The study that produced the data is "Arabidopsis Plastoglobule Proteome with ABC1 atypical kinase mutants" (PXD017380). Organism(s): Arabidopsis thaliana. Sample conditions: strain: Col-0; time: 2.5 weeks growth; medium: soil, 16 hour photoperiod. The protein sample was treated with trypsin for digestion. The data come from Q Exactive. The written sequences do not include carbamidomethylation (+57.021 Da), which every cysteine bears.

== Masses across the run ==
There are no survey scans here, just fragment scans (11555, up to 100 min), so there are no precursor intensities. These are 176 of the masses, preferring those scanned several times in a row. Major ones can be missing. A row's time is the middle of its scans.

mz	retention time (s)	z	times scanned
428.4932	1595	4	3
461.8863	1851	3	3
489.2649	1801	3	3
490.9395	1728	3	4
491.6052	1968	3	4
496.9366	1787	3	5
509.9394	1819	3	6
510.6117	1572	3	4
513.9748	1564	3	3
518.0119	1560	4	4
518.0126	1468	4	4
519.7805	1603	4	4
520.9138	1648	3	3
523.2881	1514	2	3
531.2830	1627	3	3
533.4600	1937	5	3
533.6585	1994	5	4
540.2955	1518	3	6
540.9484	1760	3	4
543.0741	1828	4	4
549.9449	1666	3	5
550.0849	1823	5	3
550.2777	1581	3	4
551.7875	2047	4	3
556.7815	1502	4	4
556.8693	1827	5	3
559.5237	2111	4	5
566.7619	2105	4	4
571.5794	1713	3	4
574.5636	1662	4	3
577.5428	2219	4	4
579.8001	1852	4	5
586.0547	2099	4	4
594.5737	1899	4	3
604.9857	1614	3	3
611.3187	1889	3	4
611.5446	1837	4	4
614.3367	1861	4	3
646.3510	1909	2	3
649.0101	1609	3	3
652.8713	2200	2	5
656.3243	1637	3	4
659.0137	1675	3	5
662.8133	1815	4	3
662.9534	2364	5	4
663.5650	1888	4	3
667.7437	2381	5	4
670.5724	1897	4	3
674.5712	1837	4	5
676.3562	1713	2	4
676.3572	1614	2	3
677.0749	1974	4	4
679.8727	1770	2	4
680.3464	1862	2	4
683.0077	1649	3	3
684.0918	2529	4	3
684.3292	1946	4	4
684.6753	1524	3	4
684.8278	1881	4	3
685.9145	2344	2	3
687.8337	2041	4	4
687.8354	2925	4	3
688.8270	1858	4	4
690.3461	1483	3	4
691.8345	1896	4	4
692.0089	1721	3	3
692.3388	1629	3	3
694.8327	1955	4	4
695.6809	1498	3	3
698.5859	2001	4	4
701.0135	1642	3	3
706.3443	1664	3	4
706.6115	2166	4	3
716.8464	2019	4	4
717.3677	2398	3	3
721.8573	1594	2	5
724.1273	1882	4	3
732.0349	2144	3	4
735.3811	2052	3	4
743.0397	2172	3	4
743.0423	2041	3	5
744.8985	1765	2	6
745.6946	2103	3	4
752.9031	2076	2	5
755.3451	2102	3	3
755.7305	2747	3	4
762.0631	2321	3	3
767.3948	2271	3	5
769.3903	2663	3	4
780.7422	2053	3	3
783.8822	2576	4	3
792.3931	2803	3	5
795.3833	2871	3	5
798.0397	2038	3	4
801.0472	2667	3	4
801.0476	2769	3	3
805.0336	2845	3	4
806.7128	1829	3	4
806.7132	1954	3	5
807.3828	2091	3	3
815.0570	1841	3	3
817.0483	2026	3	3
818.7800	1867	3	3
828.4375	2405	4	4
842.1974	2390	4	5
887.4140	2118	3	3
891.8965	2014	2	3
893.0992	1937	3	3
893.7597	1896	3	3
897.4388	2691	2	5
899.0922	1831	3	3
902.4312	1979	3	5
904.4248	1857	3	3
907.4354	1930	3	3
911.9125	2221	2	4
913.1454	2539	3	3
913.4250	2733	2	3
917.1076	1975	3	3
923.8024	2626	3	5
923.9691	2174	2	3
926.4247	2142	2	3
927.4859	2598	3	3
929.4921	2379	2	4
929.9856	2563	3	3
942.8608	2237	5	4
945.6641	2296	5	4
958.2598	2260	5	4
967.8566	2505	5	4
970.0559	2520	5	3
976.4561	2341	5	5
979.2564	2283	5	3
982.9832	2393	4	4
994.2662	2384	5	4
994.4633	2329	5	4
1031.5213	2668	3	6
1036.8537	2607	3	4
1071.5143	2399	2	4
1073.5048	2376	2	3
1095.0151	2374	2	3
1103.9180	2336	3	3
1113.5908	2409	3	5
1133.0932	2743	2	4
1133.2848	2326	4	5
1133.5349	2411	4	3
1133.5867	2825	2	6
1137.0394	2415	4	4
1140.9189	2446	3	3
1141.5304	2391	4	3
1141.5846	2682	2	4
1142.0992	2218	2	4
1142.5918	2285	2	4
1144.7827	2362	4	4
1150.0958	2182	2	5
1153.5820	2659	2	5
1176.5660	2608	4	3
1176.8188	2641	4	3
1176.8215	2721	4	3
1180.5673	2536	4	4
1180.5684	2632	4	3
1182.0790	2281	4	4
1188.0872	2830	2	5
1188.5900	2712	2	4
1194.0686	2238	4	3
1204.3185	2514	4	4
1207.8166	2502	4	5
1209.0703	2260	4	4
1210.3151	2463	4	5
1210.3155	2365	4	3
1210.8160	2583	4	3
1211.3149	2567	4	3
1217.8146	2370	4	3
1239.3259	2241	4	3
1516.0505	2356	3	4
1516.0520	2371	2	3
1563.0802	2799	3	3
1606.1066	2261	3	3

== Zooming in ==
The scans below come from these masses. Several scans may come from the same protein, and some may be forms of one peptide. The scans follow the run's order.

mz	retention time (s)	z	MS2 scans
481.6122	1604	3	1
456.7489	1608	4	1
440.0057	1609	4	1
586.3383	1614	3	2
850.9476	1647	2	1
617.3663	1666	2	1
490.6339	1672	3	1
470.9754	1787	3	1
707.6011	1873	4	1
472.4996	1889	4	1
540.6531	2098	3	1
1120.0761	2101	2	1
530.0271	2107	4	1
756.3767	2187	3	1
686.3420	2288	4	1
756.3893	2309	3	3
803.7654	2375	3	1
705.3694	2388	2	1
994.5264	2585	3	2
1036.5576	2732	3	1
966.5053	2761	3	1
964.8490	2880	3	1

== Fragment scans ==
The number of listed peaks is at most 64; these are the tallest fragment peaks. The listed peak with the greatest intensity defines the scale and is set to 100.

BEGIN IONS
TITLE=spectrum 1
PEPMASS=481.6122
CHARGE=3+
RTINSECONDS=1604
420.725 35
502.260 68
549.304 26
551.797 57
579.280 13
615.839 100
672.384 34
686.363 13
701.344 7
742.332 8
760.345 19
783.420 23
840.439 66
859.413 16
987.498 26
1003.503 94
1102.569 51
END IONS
Fragment assignments:
420.725 y8(2+)
502.260 y9(2+)
549.304 y5
551.797 y10(2+)
615.839 y11(2+)
672.384 y12(2+)
686.363 y6
783.420 y7
840.439 y8
1003.503 y9
1102.569 y10
Potential peptides:
- VLKVYGPHFASPK: 99%

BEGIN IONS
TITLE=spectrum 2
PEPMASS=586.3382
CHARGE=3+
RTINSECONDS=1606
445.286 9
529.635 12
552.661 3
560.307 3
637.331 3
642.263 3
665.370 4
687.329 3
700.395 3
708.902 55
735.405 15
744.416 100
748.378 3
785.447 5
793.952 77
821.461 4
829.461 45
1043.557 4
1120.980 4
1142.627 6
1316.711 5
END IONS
Fragment assignments:
445.286 y4
529.635 y15(3+)
560.307 y5
665.370 y12(2+)
700.395 y13-17(2+)
708.902 y13(2+)
735.405 y14-18(2+)
744.416 y14(2+)
785.447 y15-17(2+)
793.952 y15(2+)
829.461 y16(2+)
Potential peptides:
- VAVASSADRIKVDANLK: 90%

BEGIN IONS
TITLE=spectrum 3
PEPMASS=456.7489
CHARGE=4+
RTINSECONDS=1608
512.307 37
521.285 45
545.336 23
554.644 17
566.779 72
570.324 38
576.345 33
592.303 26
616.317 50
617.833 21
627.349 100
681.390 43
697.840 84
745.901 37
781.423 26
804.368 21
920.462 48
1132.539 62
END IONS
Fragment assignments:
521.285 y14(3+)
545.336 y5
681.390 y12(2+)
697.840 b12(2+)
745.901 y13(2+)
781.423 y14(2+)
Potential peptides:
- YVAEKYRSQGPDLLGK: 90%

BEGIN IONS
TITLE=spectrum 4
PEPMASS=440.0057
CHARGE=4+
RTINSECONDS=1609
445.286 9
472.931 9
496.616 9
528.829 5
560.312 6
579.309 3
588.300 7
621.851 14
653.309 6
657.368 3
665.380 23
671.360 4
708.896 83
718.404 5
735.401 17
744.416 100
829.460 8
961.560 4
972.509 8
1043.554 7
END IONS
The same neutral mass as scan 2, at another charge and at about the same time. Shared peaks include that scan's y5, y12(2+), y13(2+), y14(2+) and y16(2+).
Fragment assignments:
472.931 y13(3+)
496.616 y14(3+)
528.829 y9(2+)
560.312 y5
621.851 y11(2+)
665.380 y12(2+)
708.896 y13(2+)
735.401 y14-18(2+)
744.416 y14(2+)
829.460 y16(2+)
Potential peptides:
- VAVASSADRIKVDANLK: 90%

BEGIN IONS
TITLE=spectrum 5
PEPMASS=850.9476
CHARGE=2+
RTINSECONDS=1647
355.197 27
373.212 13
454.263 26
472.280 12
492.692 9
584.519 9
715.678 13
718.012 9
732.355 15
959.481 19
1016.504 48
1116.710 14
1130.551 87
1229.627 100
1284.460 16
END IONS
Fragment assignments:
355.197 b4-18
373.212 b4
454.263 b5-18
472.280 b5
732.355 y7
959.481 y10
1016.504 y11
1130.551 y12
1229.627 y13
Potential peptides:
- VTATVVNGGGLSTGENPK: 90%

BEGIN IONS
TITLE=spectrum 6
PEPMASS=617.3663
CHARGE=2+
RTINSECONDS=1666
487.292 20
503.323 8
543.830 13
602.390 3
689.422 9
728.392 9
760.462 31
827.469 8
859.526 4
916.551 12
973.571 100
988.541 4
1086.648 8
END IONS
Fragment assignments:
487.292 y10(2+)
503.323 y4
543.830 y11(2+)
602.390 y5
689.422 y6
760.462 y7
859.526 y8
916.551 y9
973.571 y10
988.541 b10
1086.648 y11
Potential peptides:
- FLGGVASVKEVK: 99%

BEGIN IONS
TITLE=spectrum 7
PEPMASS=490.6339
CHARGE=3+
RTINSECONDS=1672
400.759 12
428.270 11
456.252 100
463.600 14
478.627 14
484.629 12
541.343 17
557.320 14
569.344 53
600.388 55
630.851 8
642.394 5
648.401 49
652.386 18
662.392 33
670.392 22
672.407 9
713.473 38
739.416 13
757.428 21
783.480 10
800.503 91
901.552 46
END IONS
Fragment assignments:
400.759 y7(2+)
456.252 b4
484.629 parent-18(3+)
557.320 b10(2+)
569.344 b5
600.388 y5
642.394 a6
648.401 y12-18(2+)
652.386 b6-18
662.392 b12(2+)
670.392 b6
713.473 y6
739.416 b7-18
757.428 b7
783.480 y7-17
800.503 y7
901.552 y8
Potential peptides:
- RGIEITSLSRPIK: 99%

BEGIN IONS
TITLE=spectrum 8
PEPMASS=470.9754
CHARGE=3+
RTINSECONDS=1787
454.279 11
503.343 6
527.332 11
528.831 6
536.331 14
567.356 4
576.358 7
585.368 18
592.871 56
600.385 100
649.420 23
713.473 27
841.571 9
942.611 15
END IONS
Fragment assignments:
454.279 int PSIR
527.332 y9-18(2+)
536.331 y9(2+)
592.871 y10(2+)
600.385 y5
649.420 y11(2+)
713.473 y6
841.571 y7
942.611 y8
Potential peptides:
- LLLETKIPSIRK: 99%

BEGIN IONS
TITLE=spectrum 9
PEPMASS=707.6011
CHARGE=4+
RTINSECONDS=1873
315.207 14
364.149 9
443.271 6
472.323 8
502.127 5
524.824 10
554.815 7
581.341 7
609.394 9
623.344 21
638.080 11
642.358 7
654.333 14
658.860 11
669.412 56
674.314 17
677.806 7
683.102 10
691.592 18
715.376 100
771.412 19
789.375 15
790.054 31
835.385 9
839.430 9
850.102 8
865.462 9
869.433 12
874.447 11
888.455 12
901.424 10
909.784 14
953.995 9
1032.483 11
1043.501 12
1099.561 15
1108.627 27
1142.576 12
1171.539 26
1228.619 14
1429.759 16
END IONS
Fragment assignments:
472.323 y4
554.815 y11(2+)
609.394 y5
623.344 y12(2+)
658.860 y13(2+)
790.054 y22(3+)
953.995 y18(2+)
1108.627 y11
Potential peptides:
- TGGPFGTM(ox)RFDAEQAHGANSGIHIALR: 90%

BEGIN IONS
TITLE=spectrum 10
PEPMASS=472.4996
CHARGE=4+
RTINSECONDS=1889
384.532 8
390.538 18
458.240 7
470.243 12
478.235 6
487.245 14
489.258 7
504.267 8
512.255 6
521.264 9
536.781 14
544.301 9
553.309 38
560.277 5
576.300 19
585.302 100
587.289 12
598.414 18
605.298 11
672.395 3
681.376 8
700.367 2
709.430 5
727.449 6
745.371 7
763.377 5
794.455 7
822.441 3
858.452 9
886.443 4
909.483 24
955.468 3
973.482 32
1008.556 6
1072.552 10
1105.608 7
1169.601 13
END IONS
Fragment assignments:
390.538 y10(3+)
470.243 y4
478.235 y8-18(2+)
487.245 y8(2+)
536.781 y9(2+)
553.309 y10-64(2+)
576.300 y10-18(2+)
585.302 y10(2+)
587.289 b6-18
605.298 b6
681.376 y6-64
700.367 b7-18
745.371 y6
794.455 y7-64
858.452 y7
909.483 y8-64
955.468 y8-18
973.482 y8
1008.556 y9-64
1072.552 y9
1105.608 y10-64
1169.601 y10
Potential peptides:
- GVAFETIPVDLM(ox)KGEHK: 90%

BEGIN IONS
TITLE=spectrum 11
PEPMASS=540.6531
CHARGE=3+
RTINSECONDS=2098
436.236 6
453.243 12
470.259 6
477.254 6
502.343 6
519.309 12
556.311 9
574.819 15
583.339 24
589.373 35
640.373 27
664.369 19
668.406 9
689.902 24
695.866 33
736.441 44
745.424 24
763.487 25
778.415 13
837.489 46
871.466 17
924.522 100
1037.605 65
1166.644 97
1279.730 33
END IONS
Fragment assignments:
502.343 y4
519.309 y9(2+)
574.819 y10-18(2+)
583.339 b5
589.373 y5
640.373 y11(2+)
689.902 y12(2+)
736.441 y6
745.424 y13-17(2+)
837.489 y7
924.522 y8
1037.605 y9
1166.644 y10
1279.730 y11
Potential peptides:
- IQVIELSTFSNKLK: 99%

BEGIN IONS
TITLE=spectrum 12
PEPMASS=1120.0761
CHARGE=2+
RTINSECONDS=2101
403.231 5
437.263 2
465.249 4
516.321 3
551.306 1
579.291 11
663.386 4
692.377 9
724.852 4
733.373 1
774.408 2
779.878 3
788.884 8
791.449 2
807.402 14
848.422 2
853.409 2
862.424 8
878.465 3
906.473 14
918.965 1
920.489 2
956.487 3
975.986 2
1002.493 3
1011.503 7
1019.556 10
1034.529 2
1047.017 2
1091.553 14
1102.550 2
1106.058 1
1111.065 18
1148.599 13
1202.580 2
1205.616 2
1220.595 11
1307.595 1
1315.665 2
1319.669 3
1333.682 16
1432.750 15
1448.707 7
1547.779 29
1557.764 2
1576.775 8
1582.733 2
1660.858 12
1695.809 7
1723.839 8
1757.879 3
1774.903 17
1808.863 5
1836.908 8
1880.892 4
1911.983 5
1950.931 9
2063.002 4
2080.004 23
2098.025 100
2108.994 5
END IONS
Fragment assignments:
724.852 b11(2+)
774.408 y7-17
791.449 y7
920.489 y8
1091.553 b8
1111.065 parent-18(2+)
1148.599 y10
1319.669 b10
1448.707 b11
1576.775 y13-18
Potential peptides:
- QKTRMM(ox)WLIDELGVE(me)GFR: 20%
- QKTRM(ox)MWLIDELGVE(me)GFR: 10%
- other: 70%

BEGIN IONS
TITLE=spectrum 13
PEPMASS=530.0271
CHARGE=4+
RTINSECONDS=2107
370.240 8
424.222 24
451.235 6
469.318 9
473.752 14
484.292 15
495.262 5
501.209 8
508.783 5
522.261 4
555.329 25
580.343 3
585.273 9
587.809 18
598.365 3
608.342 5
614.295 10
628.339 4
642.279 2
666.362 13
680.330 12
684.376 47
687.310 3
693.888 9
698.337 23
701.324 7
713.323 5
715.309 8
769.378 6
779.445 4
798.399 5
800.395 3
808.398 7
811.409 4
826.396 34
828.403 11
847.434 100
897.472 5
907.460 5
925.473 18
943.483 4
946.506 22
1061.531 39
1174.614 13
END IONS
Fragment assignments:
424.222 y7(2+)
451.235 int EAHL
473.752 y8(2+)
484.292 y4
501.209 int YEAH
522.261 y9-18(2+)
555.329 y5
587.809 y10(2+)
628.339 y11-18(2+)
666.362 y6-18
684.376 y6
698.337 b6-18
769.378 b7-18
808.398 b15-18(2+)
826.396 b8-18
847.434 y7
925.473 b9-18
943.483 b9
946.506 y8
1061.531 y9
1174.614 y10
Potential peptides:
- ESEEKLAGVLDVYEAHLSK: 90%

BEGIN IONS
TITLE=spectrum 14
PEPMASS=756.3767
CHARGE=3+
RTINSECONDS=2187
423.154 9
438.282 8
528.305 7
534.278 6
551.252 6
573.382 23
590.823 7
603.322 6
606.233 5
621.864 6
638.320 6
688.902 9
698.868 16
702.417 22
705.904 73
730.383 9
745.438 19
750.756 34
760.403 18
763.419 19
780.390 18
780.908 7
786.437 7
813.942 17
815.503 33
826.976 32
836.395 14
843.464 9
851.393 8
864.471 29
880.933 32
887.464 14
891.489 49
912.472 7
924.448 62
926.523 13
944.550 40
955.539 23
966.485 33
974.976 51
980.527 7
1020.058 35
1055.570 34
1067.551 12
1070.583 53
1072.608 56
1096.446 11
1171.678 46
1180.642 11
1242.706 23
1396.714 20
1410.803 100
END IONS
Fragment assignments:
573.382 y5
621.864 y11(2+)
702.417 y6
705.904 y13(2+)
763.419 y14(2+)
813.942 y15(2+)
815.503 y7
864.471 y16(2+)
926.523 y8-18
944.550 y8
966.485 y18(2+)
1055.570 y9-17
1072.608 y9
1096.446 b11
1171.678 y10
1242.706 y11
1410.803 y13
Potential peptides:
- GMFGM(ox)TTDPAAVQELEGKLQK: 85%
- GM(ox)FGMTTDPAAVQELEGKLQK: 15%

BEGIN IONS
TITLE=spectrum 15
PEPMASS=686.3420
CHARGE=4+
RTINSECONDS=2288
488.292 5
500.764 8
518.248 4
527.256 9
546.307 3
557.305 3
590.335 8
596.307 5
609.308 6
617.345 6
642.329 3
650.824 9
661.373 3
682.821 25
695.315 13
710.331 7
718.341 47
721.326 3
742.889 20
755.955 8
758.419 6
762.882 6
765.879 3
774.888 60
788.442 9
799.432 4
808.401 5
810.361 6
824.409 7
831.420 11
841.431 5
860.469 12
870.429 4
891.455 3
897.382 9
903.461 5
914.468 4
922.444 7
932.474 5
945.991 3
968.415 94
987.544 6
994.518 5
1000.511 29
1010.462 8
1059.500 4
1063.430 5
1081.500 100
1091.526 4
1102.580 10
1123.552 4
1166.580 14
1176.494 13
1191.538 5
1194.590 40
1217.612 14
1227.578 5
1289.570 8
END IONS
Fragment assignments:
609.308 y10(2+)
617.345 y5
650.824 y11-64(2+)
682.821 y11(2+)
718.341 y12(2+)
742.889 y13-64(2+)
765.879 y13-18(2+)
774.888 y13(2+)
799.432 y14-64(2+)
831.420 y14(2+)
968.415 b8
987.544 y8
1081.500 b9
1102.580 y9
1194.590 b10
1217.612 y10
Potential peptides:
- ASDFREFDLILAM(ox)DDQNKEDILK: 90%

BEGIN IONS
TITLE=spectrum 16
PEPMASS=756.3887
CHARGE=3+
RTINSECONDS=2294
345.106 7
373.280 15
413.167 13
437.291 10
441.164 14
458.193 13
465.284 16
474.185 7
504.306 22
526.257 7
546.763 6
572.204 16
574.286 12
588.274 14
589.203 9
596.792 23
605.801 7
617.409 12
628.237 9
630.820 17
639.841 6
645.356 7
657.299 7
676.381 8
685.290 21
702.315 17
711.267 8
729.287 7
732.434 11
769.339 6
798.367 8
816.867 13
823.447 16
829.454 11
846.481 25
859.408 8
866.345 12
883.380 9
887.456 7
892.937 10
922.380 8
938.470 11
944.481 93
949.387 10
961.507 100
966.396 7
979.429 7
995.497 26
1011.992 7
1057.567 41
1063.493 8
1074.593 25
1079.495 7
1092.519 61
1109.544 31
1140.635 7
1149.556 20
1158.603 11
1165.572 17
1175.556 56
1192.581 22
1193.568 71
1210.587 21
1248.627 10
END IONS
Fragment assignments: no ion series assigned
Potential peptides: none found

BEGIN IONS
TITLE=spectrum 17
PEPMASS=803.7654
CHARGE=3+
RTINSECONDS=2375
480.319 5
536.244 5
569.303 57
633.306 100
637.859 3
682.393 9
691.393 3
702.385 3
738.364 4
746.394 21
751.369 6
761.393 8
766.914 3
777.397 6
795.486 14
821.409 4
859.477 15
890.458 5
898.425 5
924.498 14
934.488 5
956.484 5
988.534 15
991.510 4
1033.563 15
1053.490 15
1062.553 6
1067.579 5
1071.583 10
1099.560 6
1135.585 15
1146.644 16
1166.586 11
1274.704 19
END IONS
Fragment assignments:
480.319 b5-18
569.303 y5-64
633.306 y5
637.859 b11(2+)
682.393 y6-64
702.385 b12-18(2+)
746.394 y6
766.914 b13-18(2+)
859.477 y7
956.484 y15(2+)
1033.563 b9
1071.583 y9-64
1135.585 y9
1146.644 b10
1274.704 b11
Potential peptides:
- VLATLYEKDLQFELIPVDM(ox)R: 90%

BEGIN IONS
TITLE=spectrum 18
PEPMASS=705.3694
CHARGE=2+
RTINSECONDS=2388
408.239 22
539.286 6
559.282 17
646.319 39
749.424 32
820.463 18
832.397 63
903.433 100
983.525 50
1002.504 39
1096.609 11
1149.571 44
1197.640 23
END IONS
Fragment assignments:
559.282 y5
646.319 y6
832.397 y7
903.433 y8
1002.504 y9
1149.571 y10
Potential peptides:
- IFFVAWSPDTAR: 99%

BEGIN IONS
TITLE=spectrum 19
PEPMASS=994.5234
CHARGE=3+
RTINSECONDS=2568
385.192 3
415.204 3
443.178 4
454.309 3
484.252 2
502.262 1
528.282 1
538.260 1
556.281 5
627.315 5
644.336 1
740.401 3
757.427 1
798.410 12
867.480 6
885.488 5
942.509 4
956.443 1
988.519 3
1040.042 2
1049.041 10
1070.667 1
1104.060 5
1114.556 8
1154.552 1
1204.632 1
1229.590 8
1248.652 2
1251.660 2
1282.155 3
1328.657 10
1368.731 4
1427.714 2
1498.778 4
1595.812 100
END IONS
Fragment assignments:
538.260 y4
556.281 b5-17
627.315 b6-17
644.336 b6
740.401 b7-17
757.427 b7
798.410 y14(2+)
867.480 b8-18
885.488 b8
942.509 y7
988.519 parent-18(3+)
1040.042 y19-18(2+)
1049.041 y19(2+)
1104.060 y20-18(2+)
1114.556 y9
1229.590 y10
1328.657 y11
1368.731 b13-18
1427.714 y12
1498.778 y13
1595.812 y14
Potential peptides:
- QPAYLALQPFGTVPAVVDGDYKIFESR: 90%

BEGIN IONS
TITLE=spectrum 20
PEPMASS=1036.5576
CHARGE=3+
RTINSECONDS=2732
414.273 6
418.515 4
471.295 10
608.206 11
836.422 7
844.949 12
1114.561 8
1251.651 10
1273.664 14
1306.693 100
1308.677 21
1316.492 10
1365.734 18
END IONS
Fragment assignments:
414.273 y4
471.295 y5
836.422 b16-17(2+)
844.949 b16(2+)
1306.693 y12
1308.677 y25(2+)
Potential peptides:
- SKYLAGDFVSLADLAHLPFTDYLVGPIGK: 60%
- other: 40%

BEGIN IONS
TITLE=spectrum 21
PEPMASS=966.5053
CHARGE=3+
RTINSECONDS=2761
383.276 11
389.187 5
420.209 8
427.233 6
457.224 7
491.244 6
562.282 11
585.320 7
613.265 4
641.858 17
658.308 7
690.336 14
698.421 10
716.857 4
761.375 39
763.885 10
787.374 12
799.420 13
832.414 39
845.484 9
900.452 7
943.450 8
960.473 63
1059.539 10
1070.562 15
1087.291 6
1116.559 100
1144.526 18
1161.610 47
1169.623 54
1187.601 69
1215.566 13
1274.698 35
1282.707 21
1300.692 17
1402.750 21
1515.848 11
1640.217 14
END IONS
Fragment assignments:
420.209 y3
491.244 y4
562.282 y5
690.336 y6
761.375 y7
832.414 y8
943.450 y9-17
960.473 y9
1059.539 y10
1070.562 b10
1116.559 y11
1169.623 b11
1187.601 y12
1282.707 b12
1300.692 y13
Potential peptides:
- ILGVPTSE(me)CVVIEDALAGVQAAQAANMR: 75%
- other: 25%

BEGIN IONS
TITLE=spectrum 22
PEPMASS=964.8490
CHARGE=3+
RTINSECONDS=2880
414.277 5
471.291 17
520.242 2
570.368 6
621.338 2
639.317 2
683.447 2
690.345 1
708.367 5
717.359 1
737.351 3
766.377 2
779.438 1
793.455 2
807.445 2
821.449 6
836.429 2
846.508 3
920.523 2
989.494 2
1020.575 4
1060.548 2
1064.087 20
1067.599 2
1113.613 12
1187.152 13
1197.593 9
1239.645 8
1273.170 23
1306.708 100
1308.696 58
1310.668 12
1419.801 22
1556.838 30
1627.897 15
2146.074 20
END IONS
Fragment assignments:
414.277 y4
471.291 y5
520.242 b5
570.368 y6
683.447 y7
737.351 int PFTDYL
766.377 b7
846.508 y8
1020.575 y19(2+)
1064.087 y20(2+)
1113.613 y21(2+)
1187.152 y22(2+)
1273.170 y24(2+)
1306.708 y12
1308.696 y25(2+)
1419.801 y13
1556.838 y14
1627.897 y15
Potential peptides:
- YLAGDFVSLADLAHLPFTDYLVGPIGK: 99%

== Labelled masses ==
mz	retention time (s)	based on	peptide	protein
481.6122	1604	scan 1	VLKVYGPHFASPK	GSTF9
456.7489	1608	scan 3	YVAEKYRSQGPDLLGK	GSTF9
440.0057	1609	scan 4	VAVASSADRIKVDANLK	SOQ1
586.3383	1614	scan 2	VAVASSADRIKVDANLK	SOQ1
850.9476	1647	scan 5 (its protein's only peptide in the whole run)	VTATVVNGGGLSTGENPK	MOS11 (rests on one peptide)
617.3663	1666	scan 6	FLGGVASVKEVK	SOQ1
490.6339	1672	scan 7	RGIEITSLSRPIK	ADP-ribosyl cyclase/cyclic ADP-ribose hydrolase (B7U881)
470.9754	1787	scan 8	LLLETKIPSIRK	Ribosomal RNA small subunit methyltransferase G (A0A178W200)
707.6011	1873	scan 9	TGGPFGTM(ox)RFDAEQAHGANSGIHIALR	APX1
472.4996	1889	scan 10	GVAFETIPVDLM(ox)KGEHK	GSTF9
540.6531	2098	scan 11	IQVIELSTFSNKLK	Ribosomal RNA small subunit methyltransferase G (A0A178W200)
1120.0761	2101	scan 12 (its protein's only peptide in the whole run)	QKTRMM(ox)WLIDELGVE(me)GFR (only a guess)	NIR1, if the peptide is right (rests on one peptide)
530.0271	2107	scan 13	ESEEKLAGVLDVYEAHLSK	GSTF9
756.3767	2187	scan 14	GMFGM(ox)TTDPAAVQELEGKLQK (site uncertain)	GSTF8
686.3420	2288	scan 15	ASDFREFDLILAM(ox)DDQNKEDILK	ADP-ribosyl cyclase/cyclic ADP-ribose hydrolase (B7U881)
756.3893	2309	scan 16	unassigned	-
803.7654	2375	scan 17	VLATLYEKDLQFELIPVDM(ox)R	GSTF8
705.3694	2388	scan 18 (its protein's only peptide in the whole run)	IFFVAWSPDTAR	ADF3 (rests on one peptide)
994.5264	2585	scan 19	QPAYLALQPFGTVPAVVDGDYKIFESR	GSTF9
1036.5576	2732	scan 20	SKYLAGDFVSLADLAHLPFTDYLVGPIGK (uncertain)	GSTF9, if the peptide is right
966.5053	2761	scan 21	ILGVPTSE(me)CVVIEDALAGVQAAQAANMR (uncertain)	SOQ1, if the peptide is right
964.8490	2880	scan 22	YLAGDFVSLADLAHLPFTDYLVGPIGK	GSTF9

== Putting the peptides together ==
- Scans 1, 3, 10, 13, 19 and 22: 6 peptides of Glutathione S-transferase F9 (GSTF9, O80852). These scans cover residues 2-14, 24-67, 72-87, 134-152 and 155-181 of its 215 residues. Scan 20 may belong here too.
- Scans 2, 4 and 6: 2 peptides of Protein SUPPRESSOR OF QUENCHING 1, chloroplastic (SOQ1, Q8VZ10). These scans cover residues 123-134 and 179-195 of its 1055 residues. Scan 21 may belong here too.
- Scans 7 and 15: 2 peptides of ADP-ribosyl cyclase/cyclic ADP-ribose hydrolase (B7U881). These scans cover residues 75-110 of its 1093 residues.
- Scans 8 and 11: 2 peptides of Ribosomal RNA small subunit methyltransferase G (At2g45990, A0A178W200). These scans cover residues 70-81 and 255-268 of its 268 residues.
- Scans 14 and 17: 2 peptides of Glutathione S-transferase F8, chloroplastic (GSTF8, Q96266). These scans cover residues 66-85 and 172-192 of its 263 residues.